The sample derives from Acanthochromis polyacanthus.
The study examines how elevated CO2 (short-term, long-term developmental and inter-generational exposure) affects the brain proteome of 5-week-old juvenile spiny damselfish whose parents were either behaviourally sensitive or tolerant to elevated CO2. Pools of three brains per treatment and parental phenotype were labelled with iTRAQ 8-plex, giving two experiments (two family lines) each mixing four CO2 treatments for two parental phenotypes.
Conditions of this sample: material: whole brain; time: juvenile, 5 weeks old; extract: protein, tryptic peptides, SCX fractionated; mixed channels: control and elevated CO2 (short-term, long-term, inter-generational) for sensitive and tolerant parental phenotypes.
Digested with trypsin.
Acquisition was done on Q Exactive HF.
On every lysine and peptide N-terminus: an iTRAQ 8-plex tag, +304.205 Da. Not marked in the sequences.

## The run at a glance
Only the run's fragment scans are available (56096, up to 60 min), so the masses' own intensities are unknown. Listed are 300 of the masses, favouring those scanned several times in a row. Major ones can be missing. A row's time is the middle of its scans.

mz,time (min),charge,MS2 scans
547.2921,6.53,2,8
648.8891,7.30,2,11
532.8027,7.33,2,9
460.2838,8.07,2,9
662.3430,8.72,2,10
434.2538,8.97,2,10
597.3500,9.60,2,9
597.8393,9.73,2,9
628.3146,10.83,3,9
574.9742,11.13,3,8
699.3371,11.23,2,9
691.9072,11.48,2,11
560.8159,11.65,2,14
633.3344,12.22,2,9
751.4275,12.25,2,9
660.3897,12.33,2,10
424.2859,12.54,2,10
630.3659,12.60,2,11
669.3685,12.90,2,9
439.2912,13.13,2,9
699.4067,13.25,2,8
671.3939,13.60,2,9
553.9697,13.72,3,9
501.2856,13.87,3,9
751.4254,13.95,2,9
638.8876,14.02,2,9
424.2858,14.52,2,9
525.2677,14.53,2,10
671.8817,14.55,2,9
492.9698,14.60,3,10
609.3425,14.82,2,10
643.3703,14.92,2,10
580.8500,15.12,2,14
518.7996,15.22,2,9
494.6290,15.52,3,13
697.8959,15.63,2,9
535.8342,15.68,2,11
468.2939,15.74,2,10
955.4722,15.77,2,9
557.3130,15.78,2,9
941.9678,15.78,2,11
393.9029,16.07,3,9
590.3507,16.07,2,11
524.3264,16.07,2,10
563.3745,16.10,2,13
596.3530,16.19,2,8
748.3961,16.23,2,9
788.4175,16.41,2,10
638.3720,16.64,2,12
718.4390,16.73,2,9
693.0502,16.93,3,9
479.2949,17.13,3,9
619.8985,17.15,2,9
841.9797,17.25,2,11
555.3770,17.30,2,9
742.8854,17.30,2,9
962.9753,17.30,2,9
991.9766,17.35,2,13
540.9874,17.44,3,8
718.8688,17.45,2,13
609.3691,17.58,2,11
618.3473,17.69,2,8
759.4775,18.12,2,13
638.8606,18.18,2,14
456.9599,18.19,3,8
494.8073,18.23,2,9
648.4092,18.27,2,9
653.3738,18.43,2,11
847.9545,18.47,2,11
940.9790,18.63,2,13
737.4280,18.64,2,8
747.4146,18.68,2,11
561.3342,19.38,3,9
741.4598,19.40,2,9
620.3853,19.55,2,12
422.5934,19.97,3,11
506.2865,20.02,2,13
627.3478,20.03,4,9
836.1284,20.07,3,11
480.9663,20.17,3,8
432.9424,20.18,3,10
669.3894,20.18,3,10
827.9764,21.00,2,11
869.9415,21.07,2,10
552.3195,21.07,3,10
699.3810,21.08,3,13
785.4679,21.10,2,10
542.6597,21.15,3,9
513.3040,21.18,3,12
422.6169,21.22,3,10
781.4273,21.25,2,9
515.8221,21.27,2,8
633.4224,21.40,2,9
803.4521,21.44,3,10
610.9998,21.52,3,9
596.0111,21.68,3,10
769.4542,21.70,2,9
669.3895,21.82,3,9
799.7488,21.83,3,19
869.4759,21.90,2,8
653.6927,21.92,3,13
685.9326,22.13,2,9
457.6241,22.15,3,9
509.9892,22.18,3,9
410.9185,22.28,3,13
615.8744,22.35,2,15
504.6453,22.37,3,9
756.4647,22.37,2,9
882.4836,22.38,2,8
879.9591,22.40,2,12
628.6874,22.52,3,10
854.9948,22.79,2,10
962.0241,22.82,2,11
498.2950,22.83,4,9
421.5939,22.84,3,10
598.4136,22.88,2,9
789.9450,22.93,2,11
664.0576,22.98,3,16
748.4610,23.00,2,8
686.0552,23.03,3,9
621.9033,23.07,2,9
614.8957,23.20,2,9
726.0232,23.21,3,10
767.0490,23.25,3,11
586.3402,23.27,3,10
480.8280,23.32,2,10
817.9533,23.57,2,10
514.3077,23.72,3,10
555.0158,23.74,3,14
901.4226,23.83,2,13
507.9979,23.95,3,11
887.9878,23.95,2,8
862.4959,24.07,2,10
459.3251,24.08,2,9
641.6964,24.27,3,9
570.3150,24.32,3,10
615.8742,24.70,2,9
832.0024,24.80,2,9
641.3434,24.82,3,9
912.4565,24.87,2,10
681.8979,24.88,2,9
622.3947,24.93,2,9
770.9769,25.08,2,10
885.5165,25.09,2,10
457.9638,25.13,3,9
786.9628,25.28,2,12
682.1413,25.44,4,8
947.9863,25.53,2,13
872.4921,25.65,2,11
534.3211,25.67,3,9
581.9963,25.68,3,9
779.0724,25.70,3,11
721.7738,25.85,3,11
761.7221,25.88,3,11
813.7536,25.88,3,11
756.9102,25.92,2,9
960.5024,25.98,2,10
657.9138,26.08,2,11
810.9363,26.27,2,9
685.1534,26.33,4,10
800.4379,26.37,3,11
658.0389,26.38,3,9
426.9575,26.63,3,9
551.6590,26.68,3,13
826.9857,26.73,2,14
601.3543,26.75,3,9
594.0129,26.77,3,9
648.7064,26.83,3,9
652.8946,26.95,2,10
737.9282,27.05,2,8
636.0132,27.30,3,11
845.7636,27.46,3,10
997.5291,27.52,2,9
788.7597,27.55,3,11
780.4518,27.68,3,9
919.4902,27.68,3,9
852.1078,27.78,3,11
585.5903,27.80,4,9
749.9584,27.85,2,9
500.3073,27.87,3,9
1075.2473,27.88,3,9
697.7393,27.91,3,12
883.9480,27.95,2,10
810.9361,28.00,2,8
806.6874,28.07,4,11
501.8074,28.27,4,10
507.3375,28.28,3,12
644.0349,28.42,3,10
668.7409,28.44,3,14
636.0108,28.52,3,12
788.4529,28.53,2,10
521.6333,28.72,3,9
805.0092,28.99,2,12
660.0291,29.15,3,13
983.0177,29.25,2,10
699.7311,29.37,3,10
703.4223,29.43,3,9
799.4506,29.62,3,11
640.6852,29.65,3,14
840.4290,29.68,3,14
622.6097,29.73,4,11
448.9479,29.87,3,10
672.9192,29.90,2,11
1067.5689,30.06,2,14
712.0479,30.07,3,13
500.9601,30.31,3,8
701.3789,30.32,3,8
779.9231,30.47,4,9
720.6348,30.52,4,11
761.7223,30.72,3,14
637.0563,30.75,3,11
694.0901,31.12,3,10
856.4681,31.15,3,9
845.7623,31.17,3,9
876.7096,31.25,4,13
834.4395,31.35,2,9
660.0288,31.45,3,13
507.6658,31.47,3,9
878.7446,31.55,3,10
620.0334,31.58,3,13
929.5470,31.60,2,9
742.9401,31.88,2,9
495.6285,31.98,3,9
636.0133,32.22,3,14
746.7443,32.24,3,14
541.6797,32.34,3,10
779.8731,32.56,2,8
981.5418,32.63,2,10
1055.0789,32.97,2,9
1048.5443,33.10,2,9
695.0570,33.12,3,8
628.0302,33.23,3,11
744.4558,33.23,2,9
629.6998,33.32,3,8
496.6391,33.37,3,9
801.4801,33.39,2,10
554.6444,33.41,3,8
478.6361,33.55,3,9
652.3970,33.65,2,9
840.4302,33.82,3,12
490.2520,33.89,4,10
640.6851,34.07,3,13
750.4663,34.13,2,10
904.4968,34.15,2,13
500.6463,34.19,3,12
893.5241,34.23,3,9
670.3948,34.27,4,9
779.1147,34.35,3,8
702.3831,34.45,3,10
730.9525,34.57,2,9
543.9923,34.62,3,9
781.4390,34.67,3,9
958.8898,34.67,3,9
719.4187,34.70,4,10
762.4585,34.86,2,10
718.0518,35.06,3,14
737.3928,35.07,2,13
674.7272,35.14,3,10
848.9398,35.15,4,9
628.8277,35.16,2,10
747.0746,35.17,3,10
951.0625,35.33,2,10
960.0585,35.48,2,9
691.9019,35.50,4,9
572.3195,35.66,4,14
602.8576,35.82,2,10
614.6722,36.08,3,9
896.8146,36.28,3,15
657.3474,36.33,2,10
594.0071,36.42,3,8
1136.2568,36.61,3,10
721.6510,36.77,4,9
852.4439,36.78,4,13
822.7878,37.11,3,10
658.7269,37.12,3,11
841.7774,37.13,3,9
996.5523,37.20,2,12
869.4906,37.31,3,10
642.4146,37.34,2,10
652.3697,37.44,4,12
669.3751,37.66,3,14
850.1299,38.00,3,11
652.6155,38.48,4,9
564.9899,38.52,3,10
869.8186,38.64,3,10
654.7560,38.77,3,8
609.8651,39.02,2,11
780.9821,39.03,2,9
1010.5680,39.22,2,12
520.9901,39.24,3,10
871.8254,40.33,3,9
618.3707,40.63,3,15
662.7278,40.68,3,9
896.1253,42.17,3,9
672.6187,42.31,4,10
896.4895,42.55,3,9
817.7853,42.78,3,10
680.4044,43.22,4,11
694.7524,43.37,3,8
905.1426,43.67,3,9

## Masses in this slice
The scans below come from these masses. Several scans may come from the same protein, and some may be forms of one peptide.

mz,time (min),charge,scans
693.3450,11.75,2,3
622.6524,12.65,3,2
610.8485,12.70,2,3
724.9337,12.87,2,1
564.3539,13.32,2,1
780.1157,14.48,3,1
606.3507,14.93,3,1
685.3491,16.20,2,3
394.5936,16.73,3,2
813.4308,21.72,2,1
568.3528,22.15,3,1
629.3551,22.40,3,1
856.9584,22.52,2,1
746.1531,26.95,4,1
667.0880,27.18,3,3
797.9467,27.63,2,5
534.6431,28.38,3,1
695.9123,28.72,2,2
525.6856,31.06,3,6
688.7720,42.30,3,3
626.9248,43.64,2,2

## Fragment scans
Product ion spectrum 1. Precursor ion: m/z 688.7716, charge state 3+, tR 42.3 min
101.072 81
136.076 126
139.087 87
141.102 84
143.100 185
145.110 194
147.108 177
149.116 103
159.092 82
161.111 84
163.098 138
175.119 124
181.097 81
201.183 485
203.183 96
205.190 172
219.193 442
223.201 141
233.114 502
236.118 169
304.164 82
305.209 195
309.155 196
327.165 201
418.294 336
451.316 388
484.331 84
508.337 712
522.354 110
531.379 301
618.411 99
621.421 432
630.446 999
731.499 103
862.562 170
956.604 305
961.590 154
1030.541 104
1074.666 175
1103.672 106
Peak labels:
| m/z | ion |
|---|---|
| 451.316 | y1 |
| 508.337 | y2 |
| 621.421 | y3 |
| 862.562 | y6 |
| 418.294 | b1 |
| 531.379 | b2 |
| 630.446 | b3 |
| 956.604 | b6 |
| 1103.672 | b7 |
| 304.164 | int(FVG) |
| 309.155 | int(PTQ-H2O) |
| 327.165 | int(PTQ) |
| 101.072 | imm. Q |
| 305.209 | cleaved tag |
Candidate sequences:
  LLVPTQFVGAIIGK	moderate, 75%
  ILVPTQFVGAIIGK	very weak, 25%
These differ only by I and L, which have the same mass.
Source protein: Insulin like growth factor 2 mRNA binding protein 3 (A0A3Q1GM82)

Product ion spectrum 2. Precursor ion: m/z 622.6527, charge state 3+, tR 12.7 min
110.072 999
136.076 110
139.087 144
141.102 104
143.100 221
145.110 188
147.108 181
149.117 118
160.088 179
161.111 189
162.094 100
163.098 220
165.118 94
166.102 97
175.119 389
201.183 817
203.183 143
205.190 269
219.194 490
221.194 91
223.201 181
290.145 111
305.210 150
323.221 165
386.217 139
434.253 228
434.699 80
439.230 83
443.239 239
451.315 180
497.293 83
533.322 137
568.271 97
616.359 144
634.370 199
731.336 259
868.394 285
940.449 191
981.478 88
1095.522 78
Peak labels:
| m/z | ion |
|---|---|
| 175.119 | y1 |
| 439.230 | y3 |
| 568.271 | y4 |
| 731.336 | y5 |
| 868.394 | y6 |
| 434.699 | y6++ |
| 981.478 | y7 |
| 1095.522 | y8 |
| 434.253 | b1 |
| 533.322 | b2 |
| 634.370 | b3 |
| 386.217 | b4++ |
| 443.239 | b5++ |
| 616.359 | b3-H2O |
| 110.072 | imm. H |
| 136.076 | imm. Y |
| 305.210 | cleaved tag |
Candidate sequences:
  EVTHNIHYETYR	very strong, 99%
Source protein: Neuronal-specific septin-3 (A0A3Q1H029)

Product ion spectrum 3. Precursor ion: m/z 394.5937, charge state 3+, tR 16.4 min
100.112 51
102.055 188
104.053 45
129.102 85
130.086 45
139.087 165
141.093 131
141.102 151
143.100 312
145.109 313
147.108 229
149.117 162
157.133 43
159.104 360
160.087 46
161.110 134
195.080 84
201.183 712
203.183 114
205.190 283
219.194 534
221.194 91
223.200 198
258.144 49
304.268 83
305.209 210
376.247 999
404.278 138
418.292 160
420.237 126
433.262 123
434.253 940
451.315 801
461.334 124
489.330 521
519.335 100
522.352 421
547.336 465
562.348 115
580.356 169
Peak labels: -
Candidate sequences: unknown

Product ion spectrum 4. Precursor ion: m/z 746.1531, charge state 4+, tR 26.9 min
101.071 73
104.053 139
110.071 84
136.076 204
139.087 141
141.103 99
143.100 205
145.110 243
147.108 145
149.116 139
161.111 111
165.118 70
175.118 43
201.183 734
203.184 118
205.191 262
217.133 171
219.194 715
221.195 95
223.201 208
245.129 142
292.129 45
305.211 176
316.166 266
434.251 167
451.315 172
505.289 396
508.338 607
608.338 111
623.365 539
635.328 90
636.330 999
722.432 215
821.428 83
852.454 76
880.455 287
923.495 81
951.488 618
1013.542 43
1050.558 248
Peak labels:
| m/z | ion |
|---|---|
| 451.315 | y1 |
| 508.338 | y2 |
| 434.251 | b1 |
| 505.289 | b2 |
| 636.330 | b3 |
| 880.455 | b5 |
| 951.488 | b6 |
| 1050.558 | b7 |
| 608.338 | a3 |
| 852.454 | a5 |
| 923.495 | a6 |
| 217.133 | int(PF-CO) |
| 245.129 | int(PF) |
| 292.129 | int(YQ) |
| 316.166 | int(PFA) |
| 101.071 | imm. Q |
| 104.053 | imm. M |
| 136.076 | imm. Y |
| 305.211 | cleaved tag |
Candidate sequences:
  EAMPFAVVGSDKEYQVNGK	strong, 90%
Source protein: Neuronal-specific septin-3 (A0A3Q1H029)

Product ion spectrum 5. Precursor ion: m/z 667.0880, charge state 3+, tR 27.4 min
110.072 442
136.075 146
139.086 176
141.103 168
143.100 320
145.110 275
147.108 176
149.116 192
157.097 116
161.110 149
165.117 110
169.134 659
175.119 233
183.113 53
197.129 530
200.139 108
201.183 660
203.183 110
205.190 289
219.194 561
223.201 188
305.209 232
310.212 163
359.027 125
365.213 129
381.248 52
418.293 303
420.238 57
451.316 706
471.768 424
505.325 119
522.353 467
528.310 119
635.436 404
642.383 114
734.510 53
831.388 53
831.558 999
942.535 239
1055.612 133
Peak labels:
| m/z | ion |
|---|---|
| 451.316 | y1 |
| 522.353 | y2 |
| 635.436 | y3 |
| 734.510 | y4 |
| 831.558 | y5 |
| 418.293 | b1 |
| 505.325 | b2 |
| 642.383 | b3 |
| 365.213 | b4++ |
| 942.535 | b6 |
| 471.768 | b6++ |
| 1055.612 | b7 |
| 528.310 | b7++ |
| 169.134 | int(PV-CO) |
| 197.129 | int(PV) |
| 310.212 | int(IPV) |
| 381.248 | int(PVIA) |
| 110.072 | imm. H |
| 305.209 | cleaved tag |
Candidate sequences:
  LSHSVNIIPVIAK	very strong, 99%
Source protein: Neuronal-specific septin-3 (A0A3Q1H029)

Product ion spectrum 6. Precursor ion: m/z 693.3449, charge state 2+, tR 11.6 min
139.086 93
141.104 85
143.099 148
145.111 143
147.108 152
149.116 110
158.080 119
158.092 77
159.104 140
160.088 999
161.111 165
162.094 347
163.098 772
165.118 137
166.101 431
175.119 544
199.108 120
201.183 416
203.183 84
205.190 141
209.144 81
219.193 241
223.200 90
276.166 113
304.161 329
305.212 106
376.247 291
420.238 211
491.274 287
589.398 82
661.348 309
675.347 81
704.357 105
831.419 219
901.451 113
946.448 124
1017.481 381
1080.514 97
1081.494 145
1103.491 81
Peak labels:
| m/z | ion |
|---|---|
| 175.119 | y1 |
| 304.161 | y2 |
| 376.247 | b1 |
| 491.274 | b2 |
| 158.092 | y1-NH3 |
| 831.419 | y7-CH4SO |
| 946.448 | y8-CH4SO |
| 661.348 | precursor-CH4SO++ |
| 305.212 | cleaved tag |
Candidate sequences:
  ADTM(ox)TIEER	very strong, 99%
Source protein: Neuronal-specific septin-3 (A0A3Q1H029)

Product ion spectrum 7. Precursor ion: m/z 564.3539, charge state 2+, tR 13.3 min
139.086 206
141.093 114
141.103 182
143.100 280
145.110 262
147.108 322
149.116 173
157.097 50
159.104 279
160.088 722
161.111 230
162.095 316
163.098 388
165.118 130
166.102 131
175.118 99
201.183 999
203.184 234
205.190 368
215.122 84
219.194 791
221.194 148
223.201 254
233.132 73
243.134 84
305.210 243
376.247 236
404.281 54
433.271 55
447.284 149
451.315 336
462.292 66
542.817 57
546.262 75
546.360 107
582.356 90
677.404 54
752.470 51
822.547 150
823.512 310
Peak labels:
| m/z | ion |
|---|---|
| 175.118 | y1 |
| 582.356 | y5 |
| 433.271 | b1 |
| 546.360 | b2 |
Candidate sequences:
  QLPRPGR	very weak, 25%
  something else	moderate, 75%
Source protein: Calpain 15 (A0A3Q1ER39), if the peptide is right

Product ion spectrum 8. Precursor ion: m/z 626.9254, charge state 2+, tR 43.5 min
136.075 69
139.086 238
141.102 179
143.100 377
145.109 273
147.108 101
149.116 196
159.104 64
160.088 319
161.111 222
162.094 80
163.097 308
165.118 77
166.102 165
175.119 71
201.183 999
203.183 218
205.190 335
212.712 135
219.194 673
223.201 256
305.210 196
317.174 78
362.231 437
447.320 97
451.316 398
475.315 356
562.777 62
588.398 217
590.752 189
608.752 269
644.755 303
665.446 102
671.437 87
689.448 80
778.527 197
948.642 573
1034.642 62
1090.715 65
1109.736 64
Peak labels: -
Candidate sequences: none found

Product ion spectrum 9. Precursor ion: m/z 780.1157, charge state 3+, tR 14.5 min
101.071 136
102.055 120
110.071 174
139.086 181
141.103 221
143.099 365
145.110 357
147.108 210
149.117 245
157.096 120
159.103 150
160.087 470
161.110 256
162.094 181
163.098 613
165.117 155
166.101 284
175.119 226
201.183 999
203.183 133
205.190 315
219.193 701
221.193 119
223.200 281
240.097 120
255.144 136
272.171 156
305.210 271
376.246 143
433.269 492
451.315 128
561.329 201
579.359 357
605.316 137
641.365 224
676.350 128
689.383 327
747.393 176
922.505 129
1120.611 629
Peak labels:
| m/z | ion |
|---|---|
| 175.119 | y1 |
| 272.171 | y2 |
| 579.359 | y5 |
| 922.505 | y9 |
| 1120.611 | y11 |
| 433.269 | b1 |
| 561.329 | b2 |
| 689.383 | b3 |
| 255.144 | y2-NH3 |
| 101.071 | imm. Q |
| 305.210 | cleaved tag |
Candidate sequences:
  QQQPKPTSGAQPPLPR	very strong, 99%
Source protein: Insulin like growth factor 2 mRNA binding protein 3 (A0A3Q1GM82)

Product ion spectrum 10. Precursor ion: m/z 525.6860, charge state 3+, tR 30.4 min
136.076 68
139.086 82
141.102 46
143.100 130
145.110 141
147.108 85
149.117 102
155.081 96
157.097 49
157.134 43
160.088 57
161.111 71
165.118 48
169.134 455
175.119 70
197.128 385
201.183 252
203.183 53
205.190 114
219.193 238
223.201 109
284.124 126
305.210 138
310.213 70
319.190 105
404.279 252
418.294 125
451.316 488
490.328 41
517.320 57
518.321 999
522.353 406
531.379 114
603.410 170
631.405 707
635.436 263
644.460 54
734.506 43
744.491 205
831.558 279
Relative to scan 5, the neutral mass is about 424.21 Da lighter. Recurring here: that scan's y1, y2, y3, y4 and y5. Shifted by that mass: that scan's b6 to 518.321 (b2 here), b7 to 631.405 (b3 here).
Peak labels:
| m/z | ion |
|---|---|
| 451.316 | y1 |
| 522.353 | y2 |
| 635.436 | y3 |
| 734.506 | y4 |
| 831.558 | y5 |
| 404.279 | b1 |
| 518.321 | b2 |
| 631.405 | b3 |
| 744.491 | b4 |
| 490.328 | a2 |
| 603.410 | a3 |
| 169.134 | int(PV-CO) |
| 197.128 | int(PV) |
| 310.213 | int(IPV) |
| 305.210 | cleaved tag |
Candidate sequences:
  VNIIPVIAK	very strong, 99%
Source protein: Neuronal-specific septin-3 (A0A3Q1H029)

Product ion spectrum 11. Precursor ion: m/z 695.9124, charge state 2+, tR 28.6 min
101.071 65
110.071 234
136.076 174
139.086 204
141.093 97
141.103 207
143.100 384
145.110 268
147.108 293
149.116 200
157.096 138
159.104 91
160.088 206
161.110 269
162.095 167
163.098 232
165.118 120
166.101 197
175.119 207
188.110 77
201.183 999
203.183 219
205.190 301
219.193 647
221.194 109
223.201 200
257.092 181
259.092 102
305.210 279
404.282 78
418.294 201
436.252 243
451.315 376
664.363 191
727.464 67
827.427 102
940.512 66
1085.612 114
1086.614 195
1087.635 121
Peak labels:
| m/z | ion |
|---|---|
| 664.363 | b4 |
| 827.427 | b5 |
| 940.512 | b6 |
| 136.076 | imm. Y |
Candidate sequences:
  ASNSYIK	strong, 90%
Source protein: AP-1 complex subunit gamma (A0A3Q1F973)

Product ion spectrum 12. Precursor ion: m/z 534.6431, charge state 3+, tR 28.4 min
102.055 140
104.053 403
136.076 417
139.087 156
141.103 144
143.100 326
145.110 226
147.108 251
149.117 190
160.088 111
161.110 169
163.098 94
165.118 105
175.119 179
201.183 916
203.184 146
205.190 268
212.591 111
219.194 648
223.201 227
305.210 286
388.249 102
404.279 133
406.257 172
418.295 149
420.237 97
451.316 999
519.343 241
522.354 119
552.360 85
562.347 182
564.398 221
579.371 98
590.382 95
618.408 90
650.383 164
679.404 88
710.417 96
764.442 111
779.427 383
Peak labels:
| m/z | ion |
|---|---|
| 451.316 | y1 |
| 579.371 | y2 |
| 710.417 | y3 |
| 406.257 | b1 |
| 519.343 | b2 |
| 650.383 | b3 |
| 779.427 | b4 |
| 562.347 | y2-NH3 |
| 102.055 | imm. E |
| 104.053 | imm. M |
| 305.210 | cleaved tag |
Candidate sequences:
  TIMEIMQK	very strong, 99%
Source protein: Insulin like growth factor 2 mRNA binding protein 3 (A0A3Q1GM82)

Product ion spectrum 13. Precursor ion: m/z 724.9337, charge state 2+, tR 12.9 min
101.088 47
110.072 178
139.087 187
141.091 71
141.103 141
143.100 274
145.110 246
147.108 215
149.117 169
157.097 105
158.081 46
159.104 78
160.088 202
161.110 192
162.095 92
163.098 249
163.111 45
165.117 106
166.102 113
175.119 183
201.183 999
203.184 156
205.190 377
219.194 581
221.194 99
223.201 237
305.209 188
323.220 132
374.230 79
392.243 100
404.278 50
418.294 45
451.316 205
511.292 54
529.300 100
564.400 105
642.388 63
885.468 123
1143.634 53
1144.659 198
Peak labels:
| m/z | ion |
|---|---|
| 451.316 | y1 |
| 564.400 | y2 |
| 392.243 | b1 |
| 529.300 | b2 |
| 642.388 | b3 |
| 885.468 | b5 |
| 511.292 | b2-H2O |
| 110.072 | imm. H |
| 305.209 | cleaved tag |
Candidate sequences:
  SHLQDLK	strong, 90%
Source protein: Neuronal-specific septin-3 (A0A3Q1H029)

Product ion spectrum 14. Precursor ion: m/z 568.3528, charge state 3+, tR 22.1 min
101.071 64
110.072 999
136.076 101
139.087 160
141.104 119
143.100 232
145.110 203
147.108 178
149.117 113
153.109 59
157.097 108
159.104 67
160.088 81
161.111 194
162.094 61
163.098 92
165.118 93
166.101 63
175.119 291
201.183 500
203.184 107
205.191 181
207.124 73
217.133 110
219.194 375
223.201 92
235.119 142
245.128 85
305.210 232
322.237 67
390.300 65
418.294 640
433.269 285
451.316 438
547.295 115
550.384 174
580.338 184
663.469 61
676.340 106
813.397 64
Peak labels:
| m/z | ion |
|---|---|
| 451.316 | y1 |
| 550.384 | y2 |
| 663.469 | y3 |
| 418.294 | b1 |
| 390.300 | a1 |
| 110.072 | imm. H |
| 305.210 | cleaved tag |
Candidate sequences:
  IPHSGPFLVK	strong, 90%
Source protein: Insulin like growth factor 2 mRNA binding protein 3 (A0A3Q1GM82)

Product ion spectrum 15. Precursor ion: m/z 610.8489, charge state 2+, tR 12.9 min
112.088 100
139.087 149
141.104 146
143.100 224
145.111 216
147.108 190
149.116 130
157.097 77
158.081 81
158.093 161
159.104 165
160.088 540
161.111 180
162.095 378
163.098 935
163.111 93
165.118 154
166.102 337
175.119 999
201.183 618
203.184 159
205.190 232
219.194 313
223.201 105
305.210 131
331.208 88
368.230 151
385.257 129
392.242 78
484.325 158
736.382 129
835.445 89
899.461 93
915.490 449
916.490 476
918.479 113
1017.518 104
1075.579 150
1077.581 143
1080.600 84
Peak labels:
| m/z | ion |
|---|---|
| 175.119 | y1 |
| 385.257 | y3 |
| 484.325 | y4 |
| 392.242 | b1 |
| 736.382 | b4 |
| 835.445 | b5 |
| 158.093 | y1-NH3 |
| 368.230 | y3-NH3 |
| 112.088 | imm. R-NH3 |
Candidate sequences:
  SQSEVPLR selected as M+1	very strong, 98%
Source protein: Insulin like growth factor 2 mRNA binding protein 3 (A0A3Q1GM82)

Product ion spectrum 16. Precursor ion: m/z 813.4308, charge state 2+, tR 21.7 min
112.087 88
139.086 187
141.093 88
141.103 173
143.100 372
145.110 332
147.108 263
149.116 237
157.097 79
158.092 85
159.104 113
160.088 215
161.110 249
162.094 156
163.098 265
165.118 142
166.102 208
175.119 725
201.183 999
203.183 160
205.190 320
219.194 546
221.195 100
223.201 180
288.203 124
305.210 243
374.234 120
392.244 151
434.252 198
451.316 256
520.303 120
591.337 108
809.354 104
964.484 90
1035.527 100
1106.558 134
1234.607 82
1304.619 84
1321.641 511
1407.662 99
Peak labels:
| m/z | ion |
|---|---|
| 175.119 | y1 |
| 964.484 | y9 |
| 1035.527 | y10 |
| 1106.558 | y11 |
| 1234.607 | y12 |
| 392.244 | b1 |
| 520.303 | b2 |
| 591.337 | b3 |
| 158.092 | y1-NH3 |
| 112.087 | imm. R-NH3 |
| 305.210 | cleaved tag |
Candidate sequences:
  SQAASGIFNAAER	strong, 90%
Source protein: AP-1 complex subunit gamma (A0A3Q1F973)

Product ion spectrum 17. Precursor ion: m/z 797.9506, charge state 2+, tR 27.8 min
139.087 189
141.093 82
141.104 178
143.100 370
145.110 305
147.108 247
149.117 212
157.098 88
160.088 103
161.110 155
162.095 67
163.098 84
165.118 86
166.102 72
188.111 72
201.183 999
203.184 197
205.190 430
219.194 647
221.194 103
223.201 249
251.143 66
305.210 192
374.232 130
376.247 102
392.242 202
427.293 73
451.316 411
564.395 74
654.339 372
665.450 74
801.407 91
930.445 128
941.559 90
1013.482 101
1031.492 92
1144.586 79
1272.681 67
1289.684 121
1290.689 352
Peak labels:
| m/z | ion |
|---|---|
| 451.316 | y1 |
| 564.395 | y2 |
| 665.450 | y3 |
| 941.559 | y5 |
| 392.242 | b1 |
| 654.339 | b3 |
| 801.407 | b4 |
| 930.445 | b5 |
| 1031.492 | b6 |
| 1144.586 | b7 |
| 1013.482 | b6-H2O |
| 305.210 | cleaved tag |
Candidate sequences:
  SFDFETLK	very strong, 99%
Source protein: Protocadherin 2 alpha a 15 (A0A3Q1F260)

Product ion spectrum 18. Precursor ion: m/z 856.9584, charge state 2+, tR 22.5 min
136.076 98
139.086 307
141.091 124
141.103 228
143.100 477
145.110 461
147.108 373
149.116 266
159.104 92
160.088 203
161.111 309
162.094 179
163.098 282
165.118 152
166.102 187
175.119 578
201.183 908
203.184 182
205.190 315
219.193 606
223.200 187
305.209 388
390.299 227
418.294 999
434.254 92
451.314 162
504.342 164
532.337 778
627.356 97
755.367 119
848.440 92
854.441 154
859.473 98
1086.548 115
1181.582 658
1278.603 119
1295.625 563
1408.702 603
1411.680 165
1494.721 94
Peak labels:
| m/z | ion |
|---|---|
| 175.119 | y1 |
| 755.367 | y6 |
| 854.441 | y7 |
| 1181.582 | y10 |
| 1295.625 | y11 |
| 418.294 | b1 |
| 532.337 | b2 |
| 859.473 | b5 |
| 1278.603 | y11-NH3 |
| 390.299 | a1 |
| 504.342 | a2 |
| 848.440 | precursor-NH3++ |
| 136.076 | imm. Y |
Candidate sequences:
  LNPTEVTTYTNR	strong, 90%
Source protein: Translocase of outer mitochondrial membrane 34 (A0A3Q1EWY0)

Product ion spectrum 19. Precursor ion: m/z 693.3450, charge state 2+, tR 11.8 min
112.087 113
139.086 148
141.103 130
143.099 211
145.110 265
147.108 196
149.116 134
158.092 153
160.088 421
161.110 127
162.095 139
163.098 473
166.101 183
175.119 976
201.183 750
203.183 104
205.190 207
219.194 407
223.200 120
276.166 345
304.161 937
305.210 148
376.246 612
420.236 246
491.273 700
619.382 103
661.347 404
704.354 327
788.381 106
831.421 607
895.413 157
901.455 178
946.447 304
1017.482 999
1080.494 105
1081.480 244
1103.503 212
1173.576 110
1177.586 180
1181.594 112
Same precursor as scan 6 and at about the same time. Recurring here: scan 6's b1, b2, y1 and y2.
Peak labels:
| m/z | ion |
|---|---|
| 175.119 | y1 |
| 304.161 | y2 |
| 895.413 | y7 |
| 376.246 | b1 |
| 491.273 | b2 |
| 158.092 | y1-NH3 |
| 831.421 | y7-CH4SO |
| 946.447 | y8-CH4SO |
| 661.347 | precursor-CH4SO++ |
| 112.087 | imm. R-NH3 |
| 305.210 | cleaved tag |
Candidate sequences:
  ADTM(ox)TIEER	very strong, 99%
Source protein: Neuronal-specific septin-3 (A0A3Q1H029)

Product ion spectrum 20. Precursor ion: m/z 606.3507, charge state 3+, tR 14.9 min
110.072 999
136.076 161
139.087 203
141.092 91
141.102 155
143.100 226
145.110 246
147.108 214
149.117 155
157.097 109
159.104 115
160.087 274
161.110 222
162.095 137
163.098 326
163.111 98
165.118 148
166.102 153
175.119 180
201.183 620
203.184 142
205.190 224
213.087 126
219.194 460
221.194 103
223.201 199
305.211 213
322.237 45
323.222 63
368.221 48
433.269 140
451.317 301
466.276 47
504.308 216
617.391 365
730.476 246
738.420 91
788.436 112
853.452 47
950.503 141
Peak labels:
| m/z | ion |
|---|---|
| 451.317 | y1 |
| 738.420 | y4 |
| 853.452 | y5 |
| 950.503 | y6 |
| 433.269 | b1 |
| 504.308 | b2 |
| 617.391 | b3 |
| 730.476 | b4 |
| 110.072 | imm. H |
| 305.211 | cleaved tag |
Candidate sequences:
  QAIIHPDTGEK	very strong, 99%
Source protein: Sidoreflexin (A0A3Q1EYM9)

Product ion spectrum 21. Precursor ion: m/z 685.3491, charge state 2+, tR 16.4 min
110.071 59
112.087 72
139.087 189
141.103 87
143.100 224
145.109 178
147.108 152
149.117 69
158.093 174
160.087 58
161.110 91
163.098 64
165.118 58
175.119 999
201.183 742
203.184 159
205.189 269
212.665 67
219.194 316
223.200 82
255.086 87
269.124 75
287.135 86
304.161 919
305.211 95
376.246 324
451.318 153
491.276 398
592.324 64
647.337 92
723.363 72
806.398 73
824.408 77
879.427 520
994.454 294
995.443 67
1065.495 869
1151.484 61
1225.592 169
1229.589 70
Relative to scan 6, this peptide measures about 15.99 Da lighter. The peaks in common include that scan's b1, b2, y1 and y2.
Peak labels:
| m/z | ion |
|---|---|
| 175.119 | y1 |
| 304.161 | y2 |
| 647.337 | y5 |
| 879.427 | y7 |
| 994.454 | y8 |
| 376.246 | b1 |
| 491.276 | b2 |
| 592.324 | b3 |
| 723.363 | b4 |
| 824.408 | b5 |
| 158.093 | y1-NH3 |
| 287.135 | y2-NH3 |
| 806.398 | b5-H2O |
| 112.087 | imm. R-NH3 |
| 305.211 | cleaved tag |
Candidate sequences:
  ADTMTIEER	very strong, 99%
Source protein: Neuronal-specific septin-3 (A0A3Q1H029)

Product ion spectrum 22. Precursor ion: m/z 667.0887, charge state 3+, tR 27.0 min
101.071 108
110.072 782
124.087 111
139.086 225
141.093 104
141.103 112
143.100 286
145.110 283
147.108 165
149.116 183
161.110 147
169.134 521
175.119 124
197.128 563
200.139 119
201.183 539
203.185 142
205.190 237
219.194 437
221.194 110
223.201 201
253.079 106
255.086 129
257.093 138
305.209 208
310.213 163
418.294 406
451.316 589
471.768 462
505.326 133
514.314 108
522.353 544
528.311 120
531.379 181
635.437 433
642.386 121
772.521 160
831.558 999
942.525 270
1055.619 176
Same precursor as scan 5 and at about the same time. Recurring here: that scan's b6, b6++, b7, b7++, y1, y2, y3 and y5.
Peak labels:
| m/z | ion |
|---|---|
| 451.316 | y1 |
| 522.353 | y2 |
| 635.437 | y3 |
| 831.558 | y5 |
| 418.294 | b1 |
| 505.326 | b2 |
| 642.386 | b3 |
| 942.525 | b6 |
| 471.768 | b6++ |
| 1055.619 | b7 |
| 528.311 | b7++ |
| 169.134 | int(PV-CO) |
| 197.128 | int(PV) |
| 310.213 | int(IPV) |
| 110.072 | imm. H |
| 305.209 | cleaved tag |
Candidate sequences:
  LSHSVNIIPVIAK	very strong, 99%
Source protein: Neuronal-specific septin-3 (A0A3Q1H029)

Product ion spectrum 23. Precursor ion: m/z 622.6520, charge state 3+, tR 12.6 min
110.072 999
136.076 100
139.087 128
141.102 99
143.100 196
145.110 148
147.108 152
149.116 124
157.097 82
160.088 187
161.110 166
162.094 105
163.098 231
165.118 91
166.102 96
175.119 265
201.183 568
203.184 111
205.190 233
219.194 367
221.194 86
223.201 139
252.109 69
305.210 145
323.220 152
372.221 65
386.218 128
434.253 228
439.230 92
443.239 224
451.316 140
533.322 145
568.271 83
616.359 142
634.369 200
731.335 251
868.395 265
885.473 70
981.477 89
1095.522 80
Same precursor as scan 2 and at about the same time. The peaks in common include that scan's b5++, y1, y3, y4, y5, y6, y7 and y8.
Peak labels:
| m/z | ion |
|---|---|
| 175.119 | y1 |
| 439.230 | y3 |
| 568.271 | y4 |
| 731.335 | y5 |
| 868.395 | y6 |
| 981.477 | y7 |
| 1095.522 | y8 |
| 434.253 | b1 |
| 533.322 | b2 |
| 634.369 | b3 |
| 386.218 | b4++ |
| 885.473 | b5 |
| 443.239 | b5++ |
| 616.359 | b3-H2O |
| 252.109 | int(HN) |
| 110.072 | imm. H |
| 136.076 | imm. Y |
| 305.210 | cleaved tag |
Candidate sequences:
  EVTHNIHYETYR	very strong, 99%
Source protein: Neuronal-specific septin-3 (A0A3Q1H029)

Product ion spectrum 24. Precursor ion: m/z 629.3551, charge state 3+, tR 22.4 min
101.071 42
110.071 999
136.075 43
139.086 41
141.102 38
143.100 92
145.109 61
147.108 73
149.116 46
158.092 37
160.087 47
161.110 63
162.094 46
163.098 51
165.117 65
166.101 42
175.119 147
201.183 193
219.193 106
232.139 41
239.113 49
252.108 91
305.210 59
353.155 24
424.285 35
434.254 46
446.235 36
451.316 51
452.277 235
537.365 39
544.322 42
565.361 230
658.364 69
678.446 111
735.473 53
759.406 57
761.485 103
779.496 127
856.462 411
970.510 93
Peak labels:
| m/z | ion |
|---|---|
| 175.119 | y1 |
| 232.139 | y2 |
| 544.322 | y5 |
| 658.364 | y6 |
| 759.406 | y7 |
| 856.462 | y8 |
| 970.510 | y9 |
| 452.277 | b1 |
| 565.361 | b2 |
| 678.446 | b3 |
| 779.496 | b4 |
| 158.092 | y1-NH3 |
| 761.485 | b4-H2O |
| 424.285 | a1 |
| 537.365 | a2 |
| 239.113 | int(TH) |
| 252.108 | int(HN) |
| 353.155 | int(THN) |
| 101.071 | imm. Q |
| 110.071 | imm. H |
| 305.210 | cleaved tag |
Candidate sequences:
  FLITHNPTNAQLGR	very strong, 99%
Source protein: Protein tyrosine phosphatase 4A2a (A0A3Q1F2U6)

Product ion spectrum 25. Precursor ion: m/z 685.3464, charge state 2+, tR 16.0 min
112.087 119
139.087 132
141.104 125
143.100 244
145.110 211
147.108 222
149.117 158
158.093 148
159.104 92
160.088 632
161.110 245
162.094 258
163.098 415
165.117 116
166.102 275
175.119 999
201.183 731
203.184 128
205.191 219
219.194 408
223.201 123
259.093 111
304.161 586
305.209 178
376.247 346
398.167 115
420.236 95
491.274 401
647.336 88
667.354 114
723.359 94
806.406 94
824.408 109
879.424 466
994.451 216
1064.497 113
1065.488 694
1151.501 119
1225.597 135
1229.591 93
Same precursor as scan 21 and at about the same time. Recurring here: scan 21's b2, b4, b5, y1, y2, y5, y7 and y8.
Peak labels:
| m/z | ion |
|---|---|
| 175.119 | y1 |
| 304.161 | y2 |
| 647.336 | y5 |
| 879.424 | y7 |
| 994.451 | y8 |
| 376.247 | b1 |
| 491.274 | b2 |
| 723.359 | b4 |
| 824.408 | b5 |
| 158.093 | y1-NH3 |
| 806.406 | b5-H2O |
| 112.087 | imm. R-NH3 |
Candidate sequences:
  ADTMTIEER	very strong, 99%
Source protein: Neuronal-specific septin-3 (A0A3Q1H029)

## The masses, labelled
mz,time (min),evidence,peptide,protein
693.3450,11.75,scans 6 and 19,ADTM(ox)TIEER,Neuronal-specific septin-3 (A0A3Q1H029)
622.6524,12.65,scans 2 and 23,EVTHNIHYETYR,Neuronal-specific septin-3 (A0A3Q1H029)
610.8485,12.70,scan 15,SQSEVPLR selected as M+1,Insulin like growth factor 2 mRNA binding protein 3 (A0A3Q1GM82)
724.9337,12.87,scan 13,SHLQDLK,Neuronal-specific septin-3 (A0A3Q1H029)
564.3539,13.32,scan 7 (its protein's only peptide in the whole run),QLPRPGR (only a guess),"Calpain 15 (A0A3Q1ER39), if the peptide is right (rests on one peptide)"
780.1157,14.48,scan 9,QQQPKPTSGAQPPLPR,Insulin like growth factor 2 mRNA binding protein 3 (A0A3Q1GM82)
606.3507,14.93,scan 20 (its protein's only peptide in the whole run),QAIIHPDTGEK,Sidoreflexin (A0A3Q1EYM9) (rests on one peptide)
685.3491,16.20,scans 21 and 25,ADTMTIEER,Neuronal-specific septin-3 (A0A3Q1H029)
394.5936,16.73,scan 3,unknown,-
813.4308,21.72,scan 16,SQAASGIFNAAER,AP-1 complex subunit gamma (A0A3Q1F973)
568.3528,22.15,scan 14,IPHSGPFLVK,Insulin like growth factor 2 mRNA binding protein 3 (A0A3Q1GM82)
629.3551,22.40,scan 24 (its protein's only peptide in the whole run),FLITHNPTNAQLGR,Protein tyrosine phosphatase 4A2a (A0A3Q1F2U6) (rests on one peptide)
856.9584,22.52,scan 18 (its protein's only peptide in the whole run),LNPTEVTTYTNR,Translocase of outer mitochondrial membrane 34 (A0A3Q1EWY0) (rests on one peptide)
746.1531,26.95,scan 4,EAMPFAVVGSDKEYQVNGK,Neuronal-specific septin-3 (A0A3Q1H029)
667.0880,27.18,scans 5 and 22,LSHSVNIIPVIAK,Neuronal-specific septin-3 (A0A3Q1H029)
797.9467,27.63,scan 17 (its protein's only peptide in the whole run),SFDFETLK,Protocadherin 2 alpha a 15 (A0A3Q1F260) (rests on one peptide)
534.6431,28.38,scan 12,TIMEIMQK,Insulin like growth factor 2 mRNA binding protein 3 (A0A3Q1GM82)
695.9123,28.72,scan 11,ASNSYIK,AP-1 complex subunit gamma (A0A3Q1F973)
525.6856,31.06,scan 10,VNIIPVIAK,Neuronal-specific septin-3 (A0A3Q1H029)
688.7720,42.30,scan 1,LLVPTQFVGAIIGK (I or L uncertain),Insulin like growth factor 2 mRNA binding protein 3 (A0A3Q1GM82)
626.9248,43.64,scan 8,unknown,-

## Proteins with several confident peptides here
- Scans 1, 9, 12, 14 and 15: 5 peptides of Insulin like growth factor 2 mRNA binding protein 3 (A0A3Q1GM82). These scans cover residues 27-36, 191-212, 258-265 and 566-581 of its 583 residues.
- Scans 2, 4, 5, 6, 10, 13, 19, 21, 22, 23 and 25: 6 peptides of Neuronal-specific septin-3 (A0A3Q1H029). These scans cover residues 262-283, 322-340 and 372-390 of its 413 residues.
- Scans 11 and 16: 2 peptides of AP-1 complex subunit gamma (A0A3Q1F973). These scans cover residues 159-165 and 409-421 of its 805 residues.